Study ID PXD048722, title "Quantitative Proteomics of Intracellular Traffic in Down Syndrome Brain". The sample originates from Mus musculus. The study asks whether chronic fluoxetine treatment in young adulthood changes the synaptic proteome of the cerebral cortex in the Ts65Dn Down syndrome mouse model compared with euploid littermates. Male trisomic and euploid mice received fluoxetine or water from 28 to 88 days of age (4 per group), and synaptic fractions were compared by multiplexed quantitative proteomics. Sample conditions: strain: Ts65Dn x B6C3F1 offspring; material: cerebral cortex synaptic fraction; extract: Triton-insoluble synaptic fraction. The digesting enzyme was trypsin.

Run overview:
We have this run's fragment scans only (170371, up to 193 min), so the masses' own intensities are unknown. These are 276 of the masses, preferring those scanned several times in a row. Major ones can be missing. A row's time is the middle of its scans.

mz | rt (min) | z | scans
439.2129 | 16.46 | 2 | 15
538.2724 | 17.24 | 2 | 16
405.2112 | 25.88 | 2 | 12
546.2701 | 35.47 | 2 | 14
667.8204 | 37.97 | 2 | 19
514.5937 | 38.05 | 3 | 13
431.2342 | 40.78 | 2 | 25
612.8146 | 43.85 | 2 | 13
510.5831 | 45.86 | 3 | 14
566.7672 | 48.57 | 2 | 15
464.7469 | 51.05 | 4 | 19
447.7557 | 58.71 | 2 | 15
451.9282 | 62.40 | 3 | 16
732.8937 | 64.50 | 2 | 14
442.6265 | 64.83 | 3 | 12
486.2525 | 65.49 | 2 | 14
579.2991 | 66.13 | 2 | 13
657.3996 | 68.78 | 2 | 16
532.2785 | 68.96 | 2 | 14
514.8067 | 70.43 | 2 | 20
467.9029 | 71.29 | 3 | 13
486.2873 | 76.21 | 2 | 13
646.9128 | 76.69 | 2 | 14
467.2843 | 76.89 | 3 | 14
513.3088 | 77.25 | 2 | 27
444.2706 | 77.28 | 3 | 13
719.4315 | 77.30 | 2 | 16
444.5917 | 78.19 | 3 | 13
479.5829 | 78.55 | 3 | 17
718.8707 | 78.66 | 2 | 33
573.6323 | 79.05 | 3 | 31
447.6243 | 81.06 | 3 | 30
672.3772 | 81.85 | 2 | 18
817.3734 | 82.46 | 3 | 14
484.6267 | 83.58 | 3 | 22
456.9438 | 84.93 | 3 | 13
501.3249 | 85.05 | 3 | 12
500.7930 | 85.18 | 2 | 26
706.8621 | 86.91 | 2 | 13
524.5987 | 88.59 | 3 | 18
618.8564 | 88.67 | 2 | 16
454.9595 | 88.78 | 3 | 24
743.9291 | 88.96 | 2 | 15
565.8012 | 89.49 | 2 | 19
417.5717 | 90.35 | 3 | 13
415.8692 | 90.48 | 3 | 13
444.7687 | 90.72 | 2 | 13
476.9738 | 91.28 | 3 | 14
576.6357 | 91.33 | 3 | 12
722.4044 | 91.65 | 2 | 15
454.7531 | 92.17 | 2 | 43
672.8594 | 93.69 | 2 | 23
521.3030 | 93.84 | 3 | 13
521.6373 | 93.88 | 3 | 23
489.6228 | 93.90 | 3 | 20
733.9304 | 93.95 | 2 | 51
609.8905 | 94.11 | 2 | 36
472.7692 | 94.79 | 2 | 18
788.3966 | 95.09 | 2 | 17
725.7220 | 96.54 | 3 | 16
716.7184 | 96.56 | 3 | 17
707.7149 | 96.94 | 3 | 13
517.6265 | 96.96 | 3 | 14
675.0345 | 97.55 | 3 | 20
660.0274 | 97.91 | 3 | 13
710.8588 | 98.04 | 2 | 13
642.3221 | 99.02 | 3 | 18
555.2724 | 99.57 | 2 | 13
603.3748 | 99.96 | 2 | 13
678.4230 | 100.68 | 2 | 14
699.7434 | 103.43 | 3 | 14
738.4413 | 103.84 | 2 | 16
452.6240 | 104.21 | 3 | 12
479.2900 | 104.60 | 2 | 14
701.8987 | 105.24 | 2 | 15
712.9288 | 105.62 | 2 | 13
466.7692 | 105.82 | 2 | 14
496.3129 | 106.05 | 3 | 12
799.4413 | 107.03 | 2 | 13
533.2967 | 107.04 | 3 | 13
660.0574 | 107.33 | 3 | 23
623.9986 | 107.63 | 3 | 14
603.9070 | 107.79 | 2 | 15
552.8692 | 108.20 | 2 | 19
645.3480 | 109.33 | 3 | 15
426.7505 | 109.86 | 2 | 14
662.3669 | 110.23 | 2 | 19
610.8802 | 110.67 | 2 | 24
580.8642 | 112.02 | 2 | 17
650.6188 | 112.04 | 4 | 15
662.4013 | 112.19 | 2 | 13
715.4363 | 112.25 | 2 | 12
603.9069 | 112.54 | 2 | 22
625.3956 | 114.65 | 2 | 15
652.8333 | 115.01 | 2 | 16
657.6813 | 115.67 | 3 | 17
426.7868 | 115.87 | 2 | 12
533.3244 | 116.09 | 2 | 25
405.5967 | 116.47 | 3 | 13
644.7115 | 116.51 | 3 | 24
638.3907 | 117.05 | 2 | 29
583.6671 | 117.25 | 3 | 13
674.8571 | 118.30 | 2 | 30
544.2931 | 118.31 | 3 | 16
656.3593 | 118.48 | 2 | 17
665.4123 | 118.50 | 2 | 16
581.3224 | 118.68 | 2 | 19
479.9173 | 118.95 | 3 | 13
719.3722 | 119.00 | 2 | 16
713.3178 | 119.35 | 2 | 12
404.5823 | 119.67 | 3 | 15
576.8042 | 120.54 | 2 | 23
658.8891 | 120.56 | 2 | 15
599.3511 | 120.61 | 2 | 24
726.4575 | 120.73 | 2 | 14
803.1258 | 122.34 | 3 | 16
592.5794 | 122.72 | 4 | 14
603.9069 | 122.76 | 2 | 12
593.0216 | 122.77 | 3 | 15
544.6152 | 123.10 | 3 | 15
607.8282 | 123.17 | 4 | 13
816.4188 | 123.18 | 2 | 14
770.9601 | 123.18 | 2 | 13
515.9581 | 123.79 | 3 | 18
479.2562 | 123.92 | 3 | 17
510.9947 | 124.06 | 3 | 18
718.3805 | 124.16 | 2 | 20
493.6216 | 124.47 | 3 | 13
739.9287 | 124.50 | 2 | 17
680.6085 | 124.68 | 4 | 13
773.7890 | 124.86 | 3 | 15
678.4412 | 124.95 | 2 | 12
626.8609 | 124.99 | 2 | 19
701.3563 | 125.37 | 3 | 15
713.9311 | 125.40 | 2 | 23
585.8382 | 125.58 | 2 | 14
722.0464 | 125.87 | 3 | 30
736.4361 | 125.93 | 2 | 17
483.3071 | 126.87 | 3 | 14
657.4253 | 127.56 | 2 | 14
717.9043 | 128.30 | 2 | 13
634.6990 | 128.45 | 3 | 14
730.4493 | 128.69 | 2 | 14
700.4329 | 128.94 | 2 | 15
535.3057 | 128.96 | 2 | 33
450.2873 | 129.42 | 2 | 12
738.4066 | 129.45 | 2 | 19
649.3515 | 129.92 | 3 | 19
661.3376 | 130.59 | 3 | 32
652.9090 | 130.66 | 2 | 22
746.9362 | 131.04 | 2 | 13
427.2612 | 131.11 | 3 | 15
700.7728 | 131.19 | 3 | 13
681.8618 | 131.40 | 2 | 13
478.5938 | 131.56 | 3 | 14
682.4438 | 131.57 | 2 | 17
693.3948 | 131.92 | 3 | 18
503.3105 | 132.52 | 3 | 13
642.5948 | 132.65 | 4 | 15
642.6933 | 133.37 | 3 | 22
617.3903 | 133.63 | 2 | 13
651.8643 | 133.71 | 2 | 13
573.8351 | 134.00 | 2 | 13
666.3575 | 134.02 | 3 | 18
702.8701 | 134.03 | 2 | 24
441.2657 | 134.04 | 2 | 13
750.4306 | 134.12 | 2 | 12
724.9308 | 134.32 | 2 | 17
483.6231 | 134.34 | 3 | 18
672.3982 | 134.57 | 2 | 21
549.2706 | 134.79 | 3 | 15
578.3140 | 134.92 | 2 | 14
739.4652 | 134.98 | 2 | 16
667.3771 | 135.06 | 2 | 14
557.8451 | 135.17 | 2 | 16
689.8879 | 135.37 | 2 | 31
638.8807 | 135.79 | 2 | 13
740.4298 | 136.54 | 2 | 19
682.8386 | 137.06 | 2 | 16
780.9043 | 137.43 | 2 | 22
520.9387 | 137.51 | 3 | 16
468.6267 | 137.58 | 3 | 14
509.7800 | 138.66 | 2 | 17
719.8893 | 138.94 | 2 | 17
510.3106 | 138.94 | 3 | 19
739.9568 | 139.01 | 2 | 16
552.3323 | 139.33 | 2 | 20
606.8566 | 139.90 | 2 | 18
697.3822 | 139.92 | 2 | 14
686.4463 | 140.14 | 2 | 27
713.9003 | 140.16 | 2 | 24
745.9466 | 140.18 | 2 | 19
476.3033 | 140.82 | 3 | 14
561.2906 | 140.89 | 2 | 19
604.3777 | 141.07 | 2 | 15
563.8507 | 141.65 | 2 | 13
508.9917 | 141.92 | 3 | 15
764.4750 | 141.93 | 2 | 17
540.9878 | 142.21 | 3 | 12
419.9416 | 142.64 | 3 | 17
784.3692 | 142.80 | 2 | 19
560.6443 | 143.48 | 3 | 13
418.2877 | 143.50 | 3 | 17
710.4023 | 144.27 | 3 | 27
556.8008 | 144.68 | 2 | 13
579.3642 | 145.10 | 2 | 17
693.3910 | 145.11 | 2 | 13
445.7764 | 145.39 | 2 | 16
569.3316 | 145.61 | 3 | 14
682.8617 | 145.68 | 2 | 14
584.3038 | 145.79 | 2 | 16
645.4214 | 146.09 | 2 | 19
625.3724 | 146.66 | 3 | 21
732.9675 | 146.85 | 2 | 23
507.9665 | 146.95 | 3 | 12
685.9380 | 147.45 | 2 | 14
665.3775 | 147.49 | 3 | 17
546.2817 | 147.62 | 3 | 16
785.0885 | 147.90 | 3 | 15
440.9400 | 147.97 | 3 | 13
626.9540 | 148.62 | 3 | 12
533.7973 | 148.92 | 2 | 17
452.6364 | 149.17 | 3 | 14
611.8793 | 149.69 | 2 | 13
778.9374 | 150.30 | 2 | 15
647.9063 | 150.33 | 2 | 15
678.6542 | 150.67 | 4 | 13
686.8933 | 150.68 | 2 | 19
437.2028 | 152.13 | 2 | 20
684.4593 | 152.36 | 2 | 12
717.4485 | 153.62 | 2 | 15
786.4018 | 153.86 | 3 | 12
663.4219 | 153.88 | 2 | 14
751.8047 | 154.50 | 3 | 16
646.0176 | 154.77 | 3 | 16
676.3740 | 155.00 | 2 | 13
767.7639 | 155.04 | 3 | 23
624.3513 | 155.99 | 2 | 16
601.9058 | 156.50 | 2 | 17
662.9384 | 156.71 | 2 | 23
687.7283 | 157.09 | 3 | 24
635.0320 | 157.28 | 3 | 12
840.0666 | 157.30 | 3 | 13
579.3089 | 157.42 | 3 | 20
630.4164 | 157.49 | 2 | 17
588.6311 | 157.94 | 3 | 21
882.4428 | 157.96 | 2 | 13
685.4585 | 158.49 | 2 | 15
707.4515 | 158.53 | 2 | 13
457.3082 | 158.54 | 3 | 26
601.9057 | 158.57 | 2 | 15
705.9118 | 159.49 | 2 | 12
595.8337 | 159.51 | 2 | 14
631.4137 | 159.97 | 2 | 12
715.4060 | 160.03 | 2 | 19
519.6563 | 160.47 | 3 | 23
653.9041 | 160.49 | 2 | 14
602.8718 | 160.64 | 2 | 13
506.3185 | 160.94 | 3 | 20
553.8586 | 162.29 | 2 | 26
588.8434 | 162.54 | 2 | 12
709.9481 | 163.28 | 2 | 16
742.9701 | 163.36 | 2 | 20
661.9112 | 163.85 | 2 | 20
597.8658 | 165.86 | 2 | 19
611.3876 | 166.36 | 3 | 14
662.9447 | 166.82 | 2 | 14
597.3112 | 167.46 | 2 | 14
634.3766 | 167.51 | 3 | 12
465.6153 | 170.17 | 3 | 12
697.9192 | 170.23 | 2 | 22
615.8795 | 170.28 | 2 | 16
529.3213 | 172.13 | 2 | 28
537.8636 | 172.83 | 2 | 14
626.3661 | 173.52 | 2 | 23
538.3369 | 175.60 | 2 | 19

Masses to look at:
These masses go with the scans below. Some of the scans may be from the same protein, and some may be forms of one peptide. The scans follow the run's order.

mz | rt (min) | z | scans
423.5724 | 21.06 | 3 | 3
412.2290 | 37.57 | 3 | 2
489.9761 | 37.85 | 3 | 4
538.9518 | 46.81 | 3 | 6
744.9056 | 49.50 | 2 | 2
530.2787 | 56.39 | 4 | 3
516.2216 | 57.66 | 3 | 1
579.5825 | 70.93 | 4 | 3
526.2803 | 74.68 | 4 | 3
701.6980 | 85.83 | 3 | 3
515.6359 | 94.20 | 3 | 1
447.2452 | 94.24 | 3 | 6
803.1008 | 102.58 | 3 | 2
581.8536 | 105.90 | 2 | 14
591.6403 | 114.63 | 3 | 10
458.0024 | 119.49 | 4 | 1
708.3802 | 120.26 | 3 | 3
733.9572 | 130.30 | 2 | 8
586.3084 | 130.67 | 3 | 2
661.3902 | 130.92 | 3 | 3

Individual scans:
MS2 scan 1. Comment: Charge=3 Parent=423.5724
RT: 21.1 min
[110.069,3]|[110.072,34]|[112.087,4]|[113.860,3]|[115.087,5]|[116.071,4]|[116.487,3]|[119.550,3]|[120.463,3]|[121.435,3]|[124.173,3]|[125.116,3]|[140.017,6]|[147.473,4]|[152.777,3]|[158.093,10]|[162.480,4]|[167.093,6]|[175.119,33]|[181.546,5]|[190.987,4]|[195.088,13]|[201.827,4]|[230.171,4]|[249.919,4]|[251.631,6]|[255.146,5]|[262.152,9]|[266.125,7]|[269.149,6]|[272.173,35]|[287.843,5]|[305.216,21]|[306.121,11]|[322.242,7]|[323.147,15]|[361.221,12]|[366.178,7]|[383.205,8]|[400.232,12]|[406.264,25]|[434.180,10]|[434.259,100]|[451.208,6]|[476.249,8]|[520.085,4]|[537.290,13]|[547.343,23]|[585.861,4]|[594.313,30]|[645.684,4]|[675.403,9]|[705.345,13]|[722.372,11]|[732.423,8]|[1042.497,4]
Possible identities: {"(+304.21)-EIQGHQPR": 0.99}
From: Spectrin beta chain, non-erythrocytic 1 (Sptbn1, Q62261)
Fragment matches:
mz,ion
434.259,b1
272.173,y2
110.072,Imm-H
175.119,y1
594.313,y5
406.264,a1
547.343,b2
305.216,intact tag
323.147,internal-QGH
195.088,internal-GH
705.345,y6-17
537.290,y4
400.232,y3
722.372,y6
158.093,y1-17
675.403,b3
732.423,b4
383.205,y3-17
266.125,internal-HQ
167.093,internal-GH-28
451.208,internal-QGHQ
269.149,y4^2+
255.146,y2-17
112.087,Imm-R-17

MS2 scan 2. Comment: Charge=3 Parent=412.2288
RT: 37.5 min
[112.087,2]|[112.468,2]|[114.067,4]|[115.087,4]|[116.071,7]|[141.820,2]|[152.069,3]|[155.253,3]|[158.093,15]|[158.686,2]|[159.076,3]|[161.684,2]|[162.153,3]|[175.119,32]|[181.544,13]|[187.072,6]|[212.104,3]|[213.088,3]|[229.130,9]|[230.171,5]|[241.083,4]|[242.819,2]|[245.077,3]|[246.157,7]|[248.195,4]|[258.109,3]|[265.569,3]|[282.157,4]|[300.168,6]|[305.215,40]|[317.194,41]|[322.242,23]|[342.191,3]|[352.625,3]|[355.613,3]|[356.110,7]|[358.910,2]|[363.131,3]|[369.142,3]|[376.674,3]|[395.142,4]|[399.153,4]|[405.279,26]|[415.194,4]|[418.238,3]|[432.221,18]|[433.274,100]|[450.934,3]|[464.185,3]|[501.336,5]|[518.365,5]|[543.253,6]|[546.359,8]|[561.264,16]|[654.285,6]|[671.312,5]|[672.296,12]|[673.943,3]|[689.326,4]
Possible identities: {"(+304.21)-QLQEDAAR": 0.99}
From: Spectrin beta chain, non-erythrocytic 1 (Sptbn1, Q62261)
Fragment matches:
mz,ion
433.274,b1
317.194,y3
305.215,intact tag
175.119,y1
405.279,a1
432.221,y4
561.264,y5
158.093,y1-17
672.296,y6-17
229.130,y2-17
546.359,b2
246.157,y2
187.072,internal-DA
300.168,y3-17
543.253,y5-18
671.312,y6-18
518.365,a2
689.326,y6
415.194,y4-17
245.077,internal-ED
159.076,internal-DA-28
258.109,internal-QE
112.087,Imm-R-17

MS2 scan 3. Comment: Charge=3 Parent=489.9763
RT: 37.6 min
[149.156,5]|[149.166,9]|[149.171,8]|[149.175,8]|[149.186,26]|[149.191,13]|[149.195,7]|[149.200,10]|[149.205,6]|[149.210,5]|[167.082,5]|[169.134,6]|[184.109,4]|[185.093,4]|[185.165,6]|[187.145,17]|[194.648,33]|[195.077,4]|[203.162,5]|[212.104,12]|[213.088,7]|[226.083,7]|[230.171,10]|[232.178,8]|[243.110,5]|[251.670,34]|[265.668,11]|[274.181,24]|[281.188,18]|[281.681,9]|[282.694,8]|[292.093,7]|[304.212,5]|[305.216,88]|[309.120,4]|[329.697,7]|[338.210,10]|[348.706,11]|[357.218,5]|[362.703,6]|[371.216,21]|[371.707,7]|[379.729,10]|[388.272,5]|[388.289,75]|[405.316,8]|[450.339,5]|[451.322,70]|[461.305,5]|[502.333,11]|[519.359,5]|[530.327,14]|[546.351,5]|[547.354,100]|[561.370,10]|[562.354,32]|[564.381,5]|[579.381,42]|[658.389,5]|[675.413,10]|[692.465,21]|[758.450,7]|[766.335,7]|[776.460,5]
Possible identities: {"K(+304.21)NQTLQK(+304.21)": 0.60}
From: Spectrin beta chain, non-erythrocytic 1 (Sptbn1, Q62261) (or a close relative), if the peptide is right
Fragment matches:
mz,ion
547.354,b2
305.216,intact tag
451.322,y1
579.381,y2
562.354,y2-17
274.181,b2^2+
692.465,y3
530.327,b2-17
265.668,b2-17^2+
675.413,b3
338.210,b3^2+
561.370,y2-18
379.729,b4-18^2+
281.681,y2-17^2+
405.316,a1
758.450,b4-18
329.697,b3-17^2+
658.389,b3-17
519.359,a2
243.110,internal-NQ
776.460,b4

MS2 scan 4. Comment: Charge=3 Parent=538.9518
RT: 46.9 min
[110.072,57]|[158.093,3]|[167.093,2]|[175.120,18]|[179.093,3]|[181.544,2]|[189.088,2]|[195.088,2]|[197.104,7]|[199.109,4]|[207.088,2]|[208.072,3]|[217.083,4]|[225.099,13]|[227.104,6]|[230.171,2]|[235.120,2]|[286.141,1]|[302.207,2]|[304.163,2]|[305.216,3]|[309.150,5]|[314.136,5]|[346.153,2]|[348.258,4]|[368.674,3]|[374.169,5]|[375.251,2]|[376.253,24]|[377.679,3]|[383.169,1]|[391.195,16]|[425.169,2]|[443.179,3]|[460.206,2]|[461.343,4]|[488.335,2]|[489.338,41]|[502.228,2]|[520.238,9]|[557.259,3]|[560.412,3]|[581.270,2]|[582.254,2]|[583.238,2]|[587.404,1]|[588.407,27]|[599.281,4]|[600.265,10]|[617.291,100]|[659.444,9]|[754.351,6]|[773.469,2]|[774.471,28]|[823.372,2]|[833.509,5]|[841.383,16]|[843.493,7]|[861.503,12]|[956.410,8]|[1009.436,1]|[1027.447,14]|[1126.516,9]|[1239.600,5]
Possible identities: {"(+304.21)-ALVADSHPESER": 0.99}
From: Spectrin beta chain, non-erythrocytic 1 (Sptbn1, Q62261)
Fragment matches:
mz,ion
617.291,y5
110.072,Imm-H
489.338,b2
774.471,b5
588.407,b3
376.253,b1
175.120,y1
391.195,y3
841.383,y7
1027.447,y9
225.099,internal-SH
861.503,b6
600.265,y5-17
1126.516,y10
520.238,y4
659.444,b4
956.410,y8
843.493,b6-18
197.104,internal-SH-28
227.104,internal-PE
754.351,y6
309.150,y5^2+
314.136,internal-PES
833.509,a6
1239.600,y11
374.169,y3-17
199.109,internal-PE-28
348.258,a1
217.083,internal-ES
461.343,a2
599.281,y5-18
443.179,internal-PESE
158.093,y1-17
305.216,intact tag
560.412,a3
368.674,y6-18^2+
377.679,y6^2+
207.088,internal-SH-18
823.372,y7-18
304.163,y2
502.228,y4-18
235.120,internal-HP
189.088,internal-ES-28
1009.436,y9-18
286.141,internal-VAD

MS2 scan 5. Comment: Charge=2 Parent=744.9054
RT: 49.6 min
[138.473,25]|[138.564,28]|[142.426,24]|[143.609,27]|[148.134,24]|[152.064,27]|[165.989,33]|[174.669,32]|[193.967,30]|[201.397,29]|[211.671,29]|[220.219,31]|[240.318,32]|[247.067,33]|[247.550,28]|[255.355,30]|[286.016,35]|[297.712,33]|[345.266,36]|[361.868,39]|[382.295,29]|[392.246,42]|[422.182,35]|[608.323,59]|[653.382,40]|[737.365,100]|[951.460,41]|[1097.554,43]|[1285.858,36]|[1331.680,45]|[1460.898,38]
Possible identities: {"(+304.21)-STDEVDSK(+304.21)": 0.98}
From: Spectrin beta chain, non-erythrocytic 1 (Sptbn1, Q62261)
Fragment matches:
mz,ion
737.365,b4
608.323,b3
1097.554,y7
392.246,b1
951.460,b6
653.382,y3

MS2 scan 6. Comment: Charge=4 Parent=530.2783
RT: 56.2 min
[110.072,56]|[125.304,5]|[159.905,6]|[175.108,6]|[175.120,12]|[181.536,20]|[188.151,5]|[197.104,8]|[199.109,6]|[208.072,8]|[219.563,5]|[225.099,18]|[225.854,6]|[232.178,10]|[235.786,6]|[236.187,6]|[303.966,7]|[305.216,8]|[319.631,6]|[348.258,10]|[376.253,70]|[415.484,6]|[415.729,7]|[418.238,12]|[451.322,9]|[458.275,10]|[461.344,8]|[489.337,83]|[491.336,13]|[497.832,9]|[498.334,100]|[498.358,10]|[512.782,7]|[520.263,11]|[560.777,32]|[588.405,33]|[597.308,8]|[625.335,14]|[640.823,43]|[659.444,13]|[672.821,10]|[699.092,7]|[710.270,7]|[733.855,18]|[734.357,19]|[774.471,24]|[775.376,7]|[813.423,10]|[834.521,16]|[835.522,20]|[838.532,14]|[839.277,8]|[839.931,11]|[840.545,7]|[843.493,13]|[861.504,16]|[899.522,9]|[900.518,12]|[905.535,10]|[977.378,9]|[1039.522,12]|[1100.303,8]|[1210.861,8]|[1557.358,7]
Against scan 4, the neutral mass is about 503.25 Da heavier. Shared peaks include scan 4's b1, b2, b3, b4, b5, b6 and y1. Shifted by that mass, divided by the ion's charge: that scan's y5^2+ to 560.777 (y9^2+ here).
Possible identities: {"(+304.21)-ALVADSHPESERISM(+15.99)R": 0.99}
From: Spectrin beta chain, non-erythrocytic 1 (Sptbn1, Q62261)
Fragment matches:
mz,ion
489.337,b2
376.253,b1
110.072,Imm-H
640.823,y11-64^2+
588.405,b3
560.777,y9^2+
774.471,b5
861.504,b6
659.444,b4
843.493,b6-18
175.120,y1
672.821,y11^2+
458.275,y4-64
348.258,a1
461.344,a2
305.216,intact tag

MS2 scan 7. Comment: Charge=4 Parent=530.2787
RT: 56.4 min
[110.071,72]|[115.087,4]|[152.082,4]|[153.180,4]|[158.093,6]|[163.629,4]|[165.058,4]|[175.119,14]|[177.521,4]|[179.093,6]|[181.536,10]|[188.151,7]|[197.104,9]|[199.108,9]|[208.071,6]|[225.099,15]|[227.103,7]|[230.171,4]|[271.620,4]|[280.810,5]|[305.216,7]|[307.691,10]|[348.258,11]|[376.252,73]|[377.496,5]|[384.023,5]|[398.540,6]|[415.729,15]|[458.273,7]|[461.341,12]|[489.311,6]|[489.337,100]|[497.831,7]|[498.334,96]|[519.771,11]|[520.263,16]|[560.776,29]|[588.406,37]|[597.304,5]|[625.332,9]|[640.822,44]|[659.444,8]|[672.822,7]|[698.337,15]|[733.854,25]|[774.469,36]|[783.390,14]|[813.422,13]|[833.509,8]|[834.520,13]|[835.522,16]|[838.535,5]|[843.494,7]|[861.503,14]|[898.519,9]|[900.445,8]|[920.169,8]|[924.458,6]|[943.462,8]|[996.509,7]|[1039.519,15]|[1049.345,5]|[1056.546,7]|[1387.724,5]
Same precursor as scan 6 and at about the same time. The peaks in common include that scan's b2, b3, b4, b5, b6, y1, y9^2+ and y11^2+.
Possible identities: {"(+304.21)-ALVADSHPESERISM(+15.99)R": 0.99}
From: Spectrin beta chain, non-erythrocytic 1 (Sptbn1, Q62261)
Fragment matches:
mz,ion
489.337,b2
376.252,b1
110.071,Imm-H
640.822,y11-64^2+
588.406,b3
774.469,b5
560.776,y9^2+
225.099,internal-SH
175.119,y1
861.503,b6
461.341,a2
348.258,a1
199.108,internal-PE-28
197.104,internal-SH-28
833.509,a6
659.444,b4
227.103,internal-PE
843.494,b6-18
458.273,y4-64
305.216,intact tag
672.822,y11^2+
1056.546,y9-64
158.093,y1-17

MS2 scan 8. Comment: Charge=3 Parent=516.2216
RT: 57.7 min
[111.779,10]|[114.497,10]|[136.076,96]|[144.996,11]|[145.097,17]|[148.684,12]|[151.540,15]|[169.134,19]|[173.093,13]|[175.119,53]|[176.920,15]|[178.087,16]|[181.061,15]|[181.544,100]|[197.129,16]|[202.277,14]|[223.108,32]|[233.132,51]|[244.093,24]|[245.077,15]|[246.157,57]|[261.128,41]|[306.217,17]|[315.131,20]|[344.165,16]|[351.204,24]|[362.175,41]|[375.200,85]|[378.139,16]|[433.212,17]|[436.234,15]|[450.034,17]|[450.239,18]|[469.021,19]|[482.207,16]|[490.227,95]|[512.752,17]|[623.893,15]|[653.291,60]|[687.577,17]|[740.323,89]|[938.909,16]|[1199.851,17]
Possible identities: {"M(+15.99)LTAQDMSYDEAR": 0.99}
From: Spectrin beta chain, non-erythrocytic 1 (Sptbn1, Q62261)
Fragment matches:
mz,ion
136.076,Imm-Y
490.227,y4
740.323,y6
375.200,y3
653.291,y5
246.157,y2
175.119,y1
233.132,a2
362.175,b3
261.128,b2
244.093,internal-QD
315.131,internal-AQD
433.212,b4
145.097,internal-TA-28
344.165,b3-18
197.129,b2-64
245.077,internal-DE
173.093,internal-TA

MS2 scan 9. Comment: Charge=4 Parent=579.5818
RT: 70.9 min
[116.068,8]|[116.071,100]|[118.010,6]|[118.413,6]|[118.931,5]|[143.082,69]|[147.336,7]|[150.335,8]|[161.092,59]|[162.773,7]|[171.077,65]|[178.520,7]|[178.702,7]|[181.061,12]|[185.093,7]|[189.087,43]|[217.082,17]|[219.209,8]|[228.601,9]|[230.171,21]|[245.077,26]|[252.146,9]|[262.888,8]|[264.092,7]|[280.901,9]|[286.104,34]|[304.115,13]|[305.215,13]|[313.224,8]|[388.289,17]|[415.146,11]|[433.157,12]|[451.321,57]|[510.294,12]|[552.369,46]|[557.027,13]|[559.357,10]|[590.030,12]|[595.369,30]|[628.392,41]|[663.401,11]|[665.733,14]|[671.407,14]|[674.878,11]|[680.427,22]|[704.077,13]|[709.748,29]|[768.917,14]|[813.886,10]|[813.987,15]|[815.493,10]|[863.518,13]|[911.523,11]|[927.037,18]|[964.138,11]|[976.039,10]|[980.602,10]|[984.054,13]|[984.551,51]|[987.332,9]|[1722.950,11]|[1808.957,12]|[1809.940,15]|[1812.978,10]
Possible identities: {"STDEVDSK(+304.21)RLTVQTK(+304.21)": 0.99}
From: Spectrin beta chain, non-erythrocytic 1 (Sptbn1, Q62261)
Fragment matches:
mz,ion
171.077,b2-18
161.092,a2
451.321,y1
552.369,y2
189.087,b2
628.392,y11^3+
286.104,b3-18
595.369,y10^3+
709.748,y13^3+
245.077,internal-DE
680.427,y3
217.082,internal-TD
671.407,y12^3+
768.917,b11^2+
304.115,b3
557.027,y9^3+
305.215,intact tag
863.518,y5-17
433.157,b4
663.401,y3-17
415.146,b4-18

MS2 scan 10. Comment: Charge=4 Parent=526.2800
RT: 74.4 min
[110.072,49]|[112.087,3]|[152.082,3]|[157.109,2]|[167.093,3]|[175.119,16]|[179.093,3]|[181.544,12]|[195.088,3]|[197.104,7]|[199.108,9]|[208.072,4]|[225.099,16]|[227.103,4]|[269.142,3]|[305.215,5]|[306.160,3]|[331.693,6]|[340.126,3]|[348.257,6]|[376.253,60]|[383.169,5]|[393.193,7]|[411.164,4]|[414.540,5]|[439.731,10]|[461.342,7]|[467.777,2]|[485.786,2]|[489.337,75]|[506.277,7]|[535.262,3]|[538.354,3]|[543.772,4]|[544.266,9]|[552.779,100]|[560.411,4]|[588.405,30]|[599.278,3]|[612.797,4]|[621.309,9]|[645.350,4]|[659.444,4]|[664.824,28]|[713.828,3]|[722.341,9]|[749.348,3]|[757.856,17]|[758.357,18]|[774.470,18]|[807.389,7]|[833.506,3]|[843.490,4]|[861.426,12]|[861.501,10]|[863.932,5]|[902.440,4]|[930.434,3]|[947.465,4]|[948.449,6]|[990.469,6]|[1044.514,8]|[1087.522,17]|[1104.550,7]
Relative to scan 6, this peptide measures about 15.99 Da lighter. Recurring here: scan 6's b1, b2, b3, b4, b5, b6 and y1. Moved by the same mass, divided by the ion's charge: scan 6's y9^2+ to 552.779, y11^2+ to 664.824.
Possible identities: {"(+304.21)-ALVADSHPESERISMR": 0.99}
From: Spectrin beta chain, non-erythrocytic 1 (Sptbn1, Q62261)
Fragment matches:
mz,ion
552.779,y9^2+
489.337,b2
376.253,b1
110.072,Imm-H
588.405,b3
664.824,y11^2+
758.357,y13^2+ iso1
774.470,b5
1087.522,y9-17
757.856,y13^2+
175.119,y1
225.099,internal-SH
861.426,y7-17
439.731,y7^2+
861.501,b6
722.341,y12^2+
199.108,internal-PE-28
621.309,y10^2+
544.266,y9-17^2+
461.342,a2
506.277,y4
1104.550,y9
393.193,y3
807.389,y14^2+
197.104,internal-SH-28
990.469,y8-17
331.693,y5^2+
348.257,a1
863.932,y15^2+
414.540,y10^3+
305.215,intact tag
645.350,y5-17
843.490,b6-18
659.444,b4
411.164,internal-ADSH
227.103,internal-PE
543.772,y9-18^2+
560.411,a3
612.797,y10-17^2+
340.126,internal-DSH
112.087,Imm-R-17
599.278,internal-PESER
713.828,y12-17^2+
833.506,a6
749.348,y13-17^2+
306.160,y2
157.109,y1-18

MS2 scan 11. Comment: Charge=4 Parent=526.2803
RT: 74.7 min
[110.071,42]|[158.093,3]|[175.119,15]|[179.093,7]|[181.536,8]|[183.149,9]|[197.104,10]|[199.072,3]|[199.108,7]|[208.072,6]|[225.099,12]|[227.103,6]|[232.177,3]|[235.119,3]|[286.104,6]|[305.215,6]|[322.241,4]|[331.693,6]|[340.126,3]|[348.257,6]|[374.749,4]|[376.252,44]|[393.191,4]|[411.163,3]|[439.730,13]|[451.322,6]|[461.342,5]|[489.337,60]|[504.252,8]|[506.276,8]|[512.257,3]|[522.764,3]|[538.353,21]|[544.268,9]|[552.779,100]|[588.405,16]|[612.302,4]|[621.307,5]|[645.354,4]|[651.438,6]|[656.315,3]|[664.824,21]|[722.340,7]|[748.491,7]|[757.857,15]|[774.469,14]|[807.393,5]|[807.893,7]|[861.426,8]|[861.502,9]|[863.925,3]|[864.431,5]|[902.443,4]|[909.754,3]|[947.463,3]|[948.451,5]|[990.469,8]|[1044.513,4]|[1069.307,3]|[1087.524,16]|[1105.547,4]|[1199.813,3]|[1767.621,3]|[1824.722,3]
Same precursor as scan 10 and at about the same time. Shared peaks include scan 10's y7^2+, y9^2+, y10^2+, y11^2+, y12^2+, y13^2+, y14^2+ and y15^2+.
Possible identities: {"(+304.21)-ALVADSHPESERISMR": 0.99}
From: Spectrin beta chain, non-erythrocytic 1 (Sptbn1, Q62261)
Fragment matches:
mz,ion
552.779,y9^2+
489.337,b2
376.252,b1
110.071,Imm-H
664.824,y11^2+
588.405,b3
1087.524,y9-17
757.857,y13^2+
175.119,y1
774.469,b5
439.730,y7^2+
225.099,internal-SH
197.104,internal-SH-28
861.502,b6
544.268,y9-17^2+
990.469,y8-17
506.276,y4
504.252,y8^2+
861.426,y7-17
722.340,y12^2+
807.893,y14^2+ iso1
199.108,internal-PE-28
305.215,intact tag
227.103,internal-PE
331.693,y5^2+
348.257,a1
461.342,a2
807.393,y14^2+
621.307,y10^2+
864.431,y15^2+ iso1
393.191,y3
612.302,y10-18^2+
645.354,y5-17
863.925,y15^2+
340.126,internal-DSH
235.119,internal-HP
656.315,y11-17^2+
158.093,y1-17
411.163,internal-ADSH

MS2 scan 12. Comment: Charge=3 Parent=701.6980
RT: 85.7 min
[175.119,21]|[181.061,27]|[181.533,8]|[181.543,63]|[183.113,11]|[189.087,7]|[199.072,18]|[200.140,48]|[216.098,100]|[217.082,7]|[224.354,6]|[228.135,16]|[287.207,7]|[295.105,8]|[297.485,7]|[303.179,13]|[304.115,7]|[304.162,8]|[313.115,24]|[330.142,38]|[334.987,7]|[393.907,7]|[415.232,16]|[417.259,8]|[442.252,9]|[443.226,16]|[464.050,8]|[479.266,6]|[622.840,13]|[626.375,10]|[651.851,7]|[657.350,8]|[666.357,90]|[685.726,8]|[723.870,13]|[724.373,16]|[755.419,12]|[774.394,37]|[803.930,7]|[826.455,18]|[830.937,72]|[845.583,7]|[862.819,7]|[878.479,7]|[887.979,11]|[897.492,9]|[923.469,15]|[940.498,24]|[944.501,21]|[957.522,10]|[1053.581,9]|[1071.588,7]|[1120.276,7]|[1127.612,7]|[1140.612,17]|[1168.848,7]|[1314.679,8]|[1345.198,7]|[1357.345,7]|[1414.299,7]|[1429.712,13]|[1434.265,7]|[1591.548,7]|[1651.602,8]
Possible identities: {"SQNIITDSSSLNAEAIRQR": 0.99}
From: Spectrin beta chain, non-erythrocytic 1 (Sptbn1, Q62261)
Fragment matches:
mz,ion
216.098,b2
666.357,y12^2+
830.937,y15^2+
200.140,internal-NI-28
330.142,b3
774.394,y14^2+
940.498,y8-17
313.115,b3-17
175.119,y1
944.501,y17^2+
199.072,b2-17
826.455,y7-17
1140.612,y10-17
724.373,y13^2+ iso1
415.232,a4
228.135,internal-NI
443.226,b4
723.870,y13^2+
303.179,y2
1429.712,y13-17
622.840,y11^2+
755.419,y6-17
626.375,y5-17
957.522,y8
442.252,y3-17
1053.581,y9-17
1314.679,y12-17
217.082,internal-TD
878.479,y16-18^2+
189.087,internal-TD-28
304.115,internal-TDS
479.266,y8^2+

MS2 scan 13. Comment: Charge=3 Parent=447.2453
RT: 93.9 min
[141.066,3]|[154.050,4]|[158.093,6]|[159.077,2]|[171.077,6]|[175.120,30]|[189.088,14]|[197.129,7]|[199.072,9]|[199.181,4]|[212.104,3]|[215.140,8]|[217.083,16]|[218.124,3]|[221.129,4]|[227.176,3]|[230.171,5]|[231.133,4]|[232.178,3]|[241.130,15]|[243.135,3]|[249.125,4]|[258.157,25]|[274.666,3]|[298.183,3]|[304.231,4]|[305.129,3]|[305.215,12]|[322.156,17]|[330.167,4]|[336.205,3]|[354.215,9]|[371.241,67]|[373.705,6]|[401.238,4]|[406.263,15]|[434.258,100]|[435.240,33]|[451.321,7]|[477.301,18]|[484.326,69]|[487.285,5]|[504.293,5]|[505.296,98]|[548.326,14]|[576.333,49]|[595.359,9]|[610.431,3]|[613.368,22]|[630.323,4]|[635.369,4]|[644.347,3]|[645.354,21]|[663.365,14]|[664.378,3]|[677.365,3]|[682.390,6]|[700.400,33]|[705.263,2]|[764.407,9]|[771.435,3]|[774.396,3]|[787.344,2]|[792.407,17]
Possible identities: {"(+304.21)-EAASELLM(+15.99)R": 0.99}
From: Spectrin beta chain, non-erythrocytic 1 (Sptbn1, Q62261)
Fragment matches:
mz,ion
434.258,b1
505.296,b2
484.326,y4-64
371.241,y3-64
576.333,b3
700.400,y6-64
435.240,y3
175.120,y1
258.157,y2-64
613.368,y5-64
645.354,b4-18
477.301,a2
322.156,y2
792.407,b5
217.083,internal-SE
406.263,a1
189.088,internal-SE-28
663.365,b4
548.326,y4
305.215,intact tag
764.407,y6
199.072,internal-SE-18
215.140,internal-EL-28
158.093,y1-17
487.285,b2-18
635.369,a4
199.181,internal-LL-28
330.167,internal-SEL
227.176,internal-LL
774.396,b5-18
274.666,y4^2+
305.129,y2-17
771.435,y7-64
677.365,y5
141.066,internal-AS-18
243.135,internal-EL
218.124,y3^2+
159.077,internal-AS

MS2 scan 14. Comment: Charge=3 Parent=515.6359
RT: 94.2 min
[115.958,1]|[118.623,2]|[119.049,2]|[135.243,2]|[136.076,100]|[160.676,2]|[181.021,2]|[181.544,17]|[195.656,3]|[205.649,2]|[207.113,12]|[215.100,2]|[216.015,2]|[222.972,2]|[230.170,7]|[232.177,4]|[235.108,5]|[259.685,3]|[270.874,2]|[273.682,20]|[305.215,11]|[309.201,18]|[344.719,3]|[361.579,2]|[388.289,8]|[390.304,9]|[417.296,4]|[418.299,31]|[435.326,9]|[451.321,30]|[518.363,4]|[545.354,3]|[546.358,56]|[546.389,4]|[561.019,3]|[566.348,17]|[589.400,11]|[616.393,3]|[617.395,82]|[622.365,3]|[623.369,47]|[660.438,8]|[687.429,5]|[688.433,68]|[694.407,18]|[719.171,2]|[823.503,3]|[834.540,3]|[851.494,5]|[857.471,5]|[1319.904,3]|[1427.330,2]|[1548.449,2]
Possible identities: {"(+304.21)-LQAAYAGDK(+304.21)": 0.99}
From: Spectrin beta chain, non-erythrocytic 1 (Sptbn1, Q62261)
Fragment matches:
mz,ion
136.076,Imm-Y
617.395,b3
688.433,b4
546.358,b2
623.369,y3
418.299,b1
451.321,y1
694.407,y4
566.348,y2
207.113,internal-AY-28
305.215,intact tag
589.400,a3
390.304,a1
660.438,a4
235.108,internal-AY
857.471,y5
851.494,b5
518.363,a2
823.503,a5

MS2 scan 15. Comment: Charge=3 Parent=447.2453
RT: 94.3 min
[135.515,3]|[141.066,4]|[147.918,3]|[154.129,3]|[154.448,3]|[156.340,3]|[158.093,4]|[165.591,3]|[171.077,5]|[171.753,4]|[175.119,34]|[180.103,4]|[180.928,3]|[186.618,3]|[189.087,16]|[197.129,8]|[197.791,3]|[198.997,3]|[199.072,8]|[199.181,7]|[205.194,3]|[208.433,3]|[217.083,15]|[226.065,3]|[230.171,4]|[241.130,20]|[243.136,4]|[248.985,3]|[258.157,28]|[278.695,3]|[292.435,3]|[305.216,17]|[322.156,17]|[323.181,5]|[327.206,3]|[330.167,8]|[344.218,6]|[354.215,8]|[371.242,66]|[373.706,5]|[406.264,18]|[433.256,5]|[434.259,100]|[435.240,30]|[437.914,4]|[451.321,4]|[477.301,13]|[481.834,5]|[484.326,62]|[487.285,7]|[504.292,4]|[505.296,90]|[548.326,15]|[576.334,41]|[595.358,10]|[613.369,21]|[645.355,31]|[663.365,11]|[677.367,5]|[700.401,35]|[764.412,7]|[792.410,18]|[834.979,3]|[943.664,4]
The same precursor as scan 13 and at about the same time. The peaks in common include scan 13's b3, b4, b5, y1, y2, y3, y4 and y5.
Possible identities: {"(+304.21)-EAASELLM(+15.99)R": 0.99}
From: Spectrin beta chain, non-erythrocytic 1 (Sptbn1, Q62261)
Fragment matches:
mz,ion
434.259,b1
505.296,b2
371.242,y3-64
484.326,y4-64
576.334,b3
700.401,y6-64
175.119,y1
645.355,b4-18
435.240,y3
258.157,y2-64
613.369,y5-64
406.264,a1
792.410,b5
322.156,y2
305.216,intact tag
189.087,internal-SE-28
217.083,internal-SE
548.326,y4
477.301,a2
663.365,b4
330.167,internal-SEL
199.072,internal-SE-18
764.412,a5
487.285,b2-18
677.367,y5
158.093,y1-17
243.136,internal-EL

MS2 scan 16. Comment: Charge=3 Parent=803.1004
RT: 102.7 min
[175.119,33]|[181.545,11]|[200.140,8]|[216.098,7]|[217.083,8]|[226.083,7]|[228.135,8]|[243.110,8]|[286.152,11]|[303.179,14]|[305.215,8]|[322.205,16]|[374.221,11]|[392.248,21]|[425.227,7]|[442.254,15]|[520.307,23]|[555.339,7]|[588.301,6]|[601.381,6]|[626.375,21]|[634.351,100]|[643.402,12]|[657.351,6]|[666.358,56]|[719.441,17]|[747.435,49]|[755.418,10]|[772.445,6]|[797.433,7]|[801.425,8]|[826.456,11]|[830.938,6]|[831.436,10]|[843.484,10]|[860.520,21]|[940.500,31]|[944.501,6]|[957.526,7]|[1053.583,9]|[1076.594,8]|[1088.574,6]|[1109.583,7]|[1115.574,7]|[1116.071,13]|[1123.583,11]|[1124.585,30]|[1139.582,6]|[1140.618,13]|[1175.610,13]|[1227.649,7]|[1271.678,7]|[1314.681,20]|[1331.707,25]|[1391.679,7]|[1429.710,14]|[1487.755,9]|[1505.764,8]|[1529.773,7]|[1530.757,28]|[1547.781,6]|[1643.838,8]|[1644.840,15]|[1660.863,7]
Against scan 12, this peptide measures about 304.21 Da heavier. Shared peaks include scan 12's y1, y2, y8, y12^2+, y15^2+ and y17^2+. Moved by the same mass: that scan's b2 to 520.307, b3 to 634.351, b4 to 747.435.
Possible identities: {"(+304.21)-SQNIITDSSSLNAEAIRQR": 0.99}
From: Spectrin beta chain, non-erythrocytic 1 (Sptbn1, Q62261)
Fragment matches:
mz,ion
634.351,b3
666.358,y12^2+
747.435,b4
175.119,y1
940.500,y8-17
1530.757,y14-17
1331.707,y12
520.307,b2
392.248,b1
626.375,y5-17
860.520,b5
1314.681,y12-17
719.441,a4
322.205,y5^2+
1644.840,y15-17 iso1
442.254,y3-17
303.179,y2
1429.710,y13-17
1140.618,y10-17
643.402,y5
826.456,y7-17
286.152,y2-17
831.436,y15^2+ iso1
755.418,y6-17
843.484,y7
1053.583,y9-17
1643.838,y15-17
200.140,internal-NI-28
1076.594,b7
228.135,internal-NI
243.110,internal-QN
217.083,internal-TD
305.215,intact tag
1660.863,y15
555.339,y4-17
957.526,y8
1227.649,y11-17
797.433,precursor-17^3+
1529.773,y14-18
830.938,y15^2+
657.351,y12-18^2+
1547.781,y14
772.445,y6
944.501,y17^2+

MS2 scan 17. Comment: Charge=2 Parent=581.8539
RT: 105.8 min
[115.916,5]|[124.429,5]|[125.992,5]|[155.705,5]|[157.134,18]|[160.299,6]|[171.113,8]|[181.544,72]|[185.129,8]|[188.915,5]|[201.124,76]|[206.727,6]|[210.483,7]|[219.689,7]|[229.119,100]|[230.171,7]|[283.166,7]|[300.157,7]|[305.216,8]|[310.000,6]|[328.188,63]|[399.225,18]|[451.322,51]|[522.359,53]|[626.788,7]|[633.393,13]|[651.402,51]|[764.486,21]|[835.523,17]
Possible identities: {"DLVAIEAK(+304.21)": 0.99}
From: Spectrin beta chain, non-erythrocytic 1 (Sptbn1, Q62261)
Fragment matches:
mz,ion
229.119,b2
201.124,a2
328.188,b3
522.359,y2
451.322,y1
651.402,y3
764.486,y4
399.225,b4
157.134,internal-AI-28
835.523,y5
633.393,y3-18
305.216,intact tag
171.113,internal-VA
185.129,internal-AI

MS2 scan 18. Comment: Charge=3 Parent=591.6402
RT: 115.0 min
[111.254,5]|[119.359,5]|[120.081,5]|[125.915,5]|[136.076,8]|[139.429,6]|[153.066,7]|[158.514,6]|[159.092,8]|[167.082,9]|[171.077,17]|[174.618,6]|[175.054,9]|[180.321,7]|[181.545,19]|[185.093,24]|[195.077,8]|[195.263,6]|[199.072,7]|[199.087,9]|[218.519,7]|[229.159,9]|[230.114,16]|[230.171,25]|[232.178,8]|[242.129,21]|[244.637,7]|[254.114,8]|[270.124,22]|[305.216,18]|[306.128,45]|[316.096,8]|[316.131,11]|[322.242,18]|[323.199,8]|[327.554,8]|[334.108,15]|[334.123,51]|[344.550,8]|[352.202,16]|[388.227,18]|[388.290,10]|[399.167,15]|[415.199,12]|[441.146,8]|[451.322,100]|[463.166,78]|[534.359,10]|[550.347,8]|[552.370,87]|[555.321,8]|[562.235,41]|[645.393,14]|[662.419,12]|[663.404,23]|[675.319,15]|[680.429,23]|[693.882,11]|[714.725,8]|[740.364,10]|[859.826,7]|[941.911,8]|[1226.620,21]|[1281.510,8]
Possible identities: {"M(+15.99)WEVLESTTQTK(+304.21)": 0.98}
From: Spectrin beta chain, non-erythrocytic 1 (Sptbn1, Q62261)
Fragment matches:
mz,ion
451.322,y1
552.370,y2
463.166,b3
334.123,b2
306.128,a2
562.235,b4
663.404,y3-17
680.429,y3
270.124,b2-64
305.216,intact tag
230.114,internal-TQ
399.167,b3-64
675.319,b5
415.199,internal-WEV
662.419,y3-18
316.131,internal-WE
740.364,b6-64
534.359,y2-18
159.092,Imm-W

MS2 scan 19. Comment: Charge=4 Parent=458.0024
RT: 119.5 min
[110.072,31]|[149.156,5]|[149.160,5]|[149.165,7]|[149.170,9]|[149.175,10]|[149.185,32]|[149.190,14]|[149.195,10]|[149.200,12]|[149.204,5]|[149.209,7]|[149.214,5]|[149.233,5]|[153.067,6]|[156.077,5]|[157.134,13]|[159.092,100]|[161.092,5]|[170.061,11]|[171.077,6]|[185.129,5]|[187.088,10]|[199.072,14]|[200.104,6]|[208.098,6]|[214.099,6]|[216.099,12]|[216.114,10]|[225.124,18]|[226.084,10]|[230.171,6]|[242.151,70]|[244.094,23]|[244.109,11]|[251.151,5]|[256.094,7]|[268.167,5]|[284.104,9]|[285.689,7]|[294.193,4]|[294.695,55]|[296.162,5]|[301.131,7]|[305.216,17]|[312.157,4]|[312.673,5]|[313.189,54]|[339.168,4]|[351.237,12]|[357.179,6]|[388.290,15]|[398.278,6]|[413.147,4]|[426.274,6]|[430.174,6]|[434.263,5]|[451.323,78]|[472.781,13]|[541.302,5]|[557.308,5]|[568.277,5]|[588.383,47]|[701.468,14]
Possible identities: {"LQALDTGWNELHK(+304.21)": 0.99}
From: Spectrin beta chain, non-erythrocytic 1 (Sptbn1, Q62261)
Fragment matches:
mz,ion
159.092,Imm-W
451.323,y1
242.151,b2
294.695,y2^2+
313.189,b3
588.383,y2
110.072,Imm-H
244.094,internal-NE
225.124,b2-17
305.216,intact tag
701.468,y3
157.134,internal-AL-28
472.781,y5^2+
216.099,internal-NE-28
351.237,y3^2+
244.109,internal-GW
216.114,internal-GW-28
226.084,internal-NE-18
301.131,internal-WN
398.278,a4
200.104,internal-QA
357.179,internal-NEL
426.274,b4
430.174,internal-WNE
251.151,internal-LH
185.129,internal-AL
541.302,b5
296.162,b3-17
557.308,y6-17^2+
339.168,internal-NEL-18

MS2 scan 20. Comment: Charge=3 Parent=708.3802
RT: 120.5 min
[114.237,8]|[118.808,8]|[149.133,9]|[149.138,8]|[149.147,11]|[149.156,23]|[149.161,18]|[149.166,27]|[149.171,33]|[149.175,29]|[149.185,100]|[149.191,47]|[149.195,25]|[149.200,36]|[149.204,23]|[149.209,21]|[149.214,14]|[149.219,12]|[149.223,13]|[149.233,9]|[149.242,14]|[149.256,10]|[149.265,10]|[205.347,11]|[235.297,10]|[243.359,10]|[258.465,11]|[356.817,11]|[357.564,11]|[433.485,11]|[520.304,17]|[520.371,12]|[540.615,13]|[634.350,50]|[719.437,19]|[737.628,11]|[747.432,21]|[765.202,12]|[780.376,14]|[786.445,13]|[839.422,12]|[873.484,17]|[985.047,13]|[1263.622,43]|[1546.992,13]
Against scan 16, this peptide measures about 284.16 Da lighter. Recurring here: that scan's b2, b3 and b4. Moved by the same mass: that scan's y14 to 1263.622 (y12 here).
Possible identities: {"(+304.21)-SQNIITDSSSLNAEAIR": 0.90}
From: Spectrin beta chain, non-erythrocytic 1 (Sptbn1, Q62261)
Fragment matches:
mz,ion
634.350,b3
1263.622,y12
747.432,b4
719.437,a4
873.484,y8
520.304,b2
786.445,y7

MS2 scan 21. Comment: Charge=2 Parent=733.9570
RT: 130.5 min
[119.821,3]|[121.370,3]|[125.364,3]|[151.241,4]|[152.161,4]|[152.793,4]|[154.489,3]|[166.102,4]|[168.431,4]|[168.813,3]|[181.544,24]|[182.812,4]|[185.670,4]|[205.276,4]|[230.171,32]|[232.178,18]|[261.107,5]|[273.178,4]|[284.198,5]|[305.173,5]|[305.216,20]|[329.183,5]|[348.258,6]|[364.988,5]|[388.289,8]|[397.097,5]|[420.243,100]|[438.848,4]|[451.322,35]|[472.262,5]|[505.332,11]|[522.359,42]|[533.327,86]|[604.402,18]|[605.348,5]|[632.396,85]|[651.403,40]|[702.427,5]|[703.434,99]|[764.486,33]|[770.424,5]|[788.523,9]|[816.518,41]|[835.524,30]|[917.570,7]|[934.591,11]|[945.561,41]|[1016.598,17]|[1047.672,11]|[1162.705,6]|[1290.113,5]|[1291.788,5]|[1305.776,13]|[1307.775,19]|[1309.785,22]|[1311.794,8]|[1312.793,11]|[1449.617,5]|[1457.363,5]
Relative to scan 17, this peptide measures about 304.21 Da heavier. Shared peaks include scan 17's y1, y2, y3, y4 and y5. Moved by the same mass: that scan's b2 to 533.327, b3 to 632.396, b4 to 703.434.
Possible identities: {"(+304.21)-DLVAIEAK(+304.21)": 0.99}
From: Spectrin beta chain, non-erythrocytic 1 (Sptbn1, Q62261)
Fragment matches:
mz,ion
420.243,b1
703.434,b4
533.327,b2
632.396,b3
522.359,y2
945.561,b6
816.518,b5
651.403,y3
451.322,y1
764.486,y4
835.524,y5
305.216,intact tag
604.402,a3
1016.598,b7
505.332,a2
934.591,y6
1047.672,y7
788.523,a5
917.570,y6-17
284.198,internal-LVA

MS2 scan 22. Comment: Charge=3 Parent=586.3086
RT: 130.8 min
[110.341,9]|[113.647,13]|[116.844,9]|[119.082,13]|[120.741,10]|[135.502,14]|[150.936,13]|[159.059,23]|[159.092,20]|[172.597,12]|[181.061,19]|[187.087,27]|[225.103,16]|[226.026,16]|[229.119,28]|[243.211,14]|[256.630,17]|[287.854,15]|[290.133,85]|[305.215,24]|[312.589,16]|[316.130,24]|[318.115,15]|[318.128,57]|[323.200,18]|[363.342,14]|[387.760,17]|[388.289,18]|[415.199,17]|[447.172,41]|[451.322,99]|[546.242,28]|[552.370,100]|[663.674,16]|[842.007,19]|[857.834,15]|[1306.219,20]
Compared with scan 18, this peptide measures about 15.99 Da lighter. The peaks in common include that scan's y1 and y2. Shifted by that mass: that scan's b2 to 318.128, b3 to 447.172, b4 to 546.242.
Possible identities: {"MWEVLESTTQTK(+304.21)": 0.85}
From: Spectrin beta chain, non-erythrocytic 1 (Sptbn1, Q62261)
Fragment matches:
mz,ion
552.370,y2
451.322,y1
290.133,a2
318.128,b2
447.172,b3
229.119,internal-EV
546.242,b4
305.215,intact tag
316.130,internal-WE
159.092,Imm-W
415.199,internal-WEV

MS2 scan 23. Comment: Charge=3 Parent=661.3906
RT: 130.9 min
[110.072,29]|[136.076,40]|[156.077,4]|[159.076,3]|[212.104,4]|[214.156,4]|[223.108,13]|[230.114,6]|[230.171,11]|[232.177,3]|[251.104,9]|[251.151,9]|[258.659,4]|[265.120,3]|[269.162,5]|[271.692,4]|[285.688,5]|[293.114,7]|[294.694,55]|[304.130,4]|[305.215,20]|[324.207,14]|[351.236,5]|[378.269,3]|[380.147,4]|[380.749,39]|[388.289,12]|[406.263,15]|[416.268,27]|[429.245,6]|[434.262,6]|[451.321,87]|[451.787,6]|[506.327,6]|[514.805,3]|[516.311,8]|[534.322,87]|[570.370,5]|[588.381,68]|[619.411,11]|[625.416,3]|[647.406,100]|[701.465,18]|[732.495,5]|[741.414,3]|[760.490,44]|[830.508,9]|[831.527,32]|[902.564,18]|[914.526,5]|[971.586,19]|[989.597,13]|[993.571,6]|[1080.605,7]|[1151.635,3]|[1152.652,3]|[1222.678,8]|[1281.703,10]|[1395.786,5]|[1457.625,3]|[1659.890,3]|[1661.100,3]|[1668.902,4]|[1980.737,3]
Possible identities: {"(+304.21)-TQILAASYELHK(+304.21)": 0.99}
From: Spectrin beta chain, non-erythrocytic 1 (Sptbn1, Q62261)
Fragment matches:
mz,ion
647.406,b3
534.322,b2
451.321,y1
588.381,y2
294.694,y2^2+
760.490,b4
136.076,Imm-Y
831.527,b5
110.072,Imm-H
305.215,intact tag
971.586,b7-18
701.465,y3
902.564,b6
406.263,b1
989.597,b7
223.108,internal-SY-28
619.411,a3
1281.703,b9
251.104,internal-SY
251.151,internal-LH
830.508,y4
1222.678,y8
516.311,b2-18
293.114,internal-YE
1080.605,y6
506.327,a2
993.571,y5
230.114,internal-AAS
351.236,y3^2+
732.495,a4
570.370,y2-18
380.147,internal-SYE
212.104,internal-AAS-18
159.076,internal-AS
1152.652,b8
1151.635,y7
378.269,a1
265.120,internal-YE-28

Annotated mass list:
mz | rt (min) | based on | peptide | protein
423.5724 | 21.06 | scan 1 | (+304.21)-EIQGHQPR | Sptbn1
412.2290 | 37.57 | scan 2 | (+304.21)-QLQEDAAR | Sptbn1
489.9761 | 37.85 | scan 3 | K(+304.21)NQTLQK(+304.21) (uncertain) | Sptbn1 (or a close relative), if the peptide is right
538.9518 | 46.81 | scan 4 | (+304.21)-ALVADSHPESER | Sptbn1
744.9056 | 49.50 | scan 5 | (+304.21)-STDEVDSK(+304.21) | Sptbn1
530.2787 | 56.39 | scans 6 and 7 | (+304.21)-ALVADSHPESERISM(+15.99)R | Sptbn1
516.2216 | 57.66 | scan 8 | M(+15.99)LTAQDMSYDEAR | Sptbn1
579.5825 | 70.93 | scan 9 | STDEVDSK(+304.21)RLTVQTK(+304.21) | Sptbn1
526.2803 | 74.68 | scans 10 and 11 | (+304.21)-ALVADSHPESERISMR | Sptbn1
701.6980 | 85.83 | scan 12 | SQNIITDSSSLNAEAIRQR | Sptbn1
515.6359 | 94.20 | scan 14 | (+304.21)-LQAAYAGDK(+304.21) | Sptbn1
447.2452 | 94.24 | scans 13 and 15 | (+304.21)-EAASELLM(+15.99)R | Sptbn1
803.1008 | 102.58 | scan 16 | (+304.21)-SQNIITDSSSLNAEAIRQR | Sptbn1
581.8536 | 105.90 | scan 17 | DLVAIEAK(+304.21) | Sptbn1
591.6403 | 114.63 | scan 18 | M(+15.99)WEVLESTTQTK(+304.21) | Sptbn1
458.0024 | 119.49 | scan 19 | LQALDTGWNELHK(+304.21) | Sptbn1
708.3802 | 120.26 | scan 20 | (+304.21)-SQNIITDSSSLNAEAIR | Sptbn1
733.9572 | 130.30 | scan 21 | (+304.21)-DLVAIEAK(+304.21) | Sptbn1
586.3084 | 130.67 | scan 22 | MWEVLESTTQTK(+304.21) | Sptbn1
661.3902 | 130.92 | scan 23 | (+304.21)-TQILAASYELHK(+304.21) | Sptbn1

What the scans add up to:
- Scans 1, 2, 4, 5, 6, 7, 8, 9, 10, 11, 12, 13, 14, 15, 16, 17, 18, 19, 20, 21, 22 and 23: 15 peptides of Spectrin beta chain, non-erythrocytic 1 (Sptbn1, Q62261). These scans cover residues 1004-1011, 1144-1156, 1262-1270, 1295-1307, 1361-1372, 1452-1466, 1533-1540, 1548-1566, 1657-1672, 1798-1809 and 1862-1878 of its 2363 residues. Scan 3 may belong here too.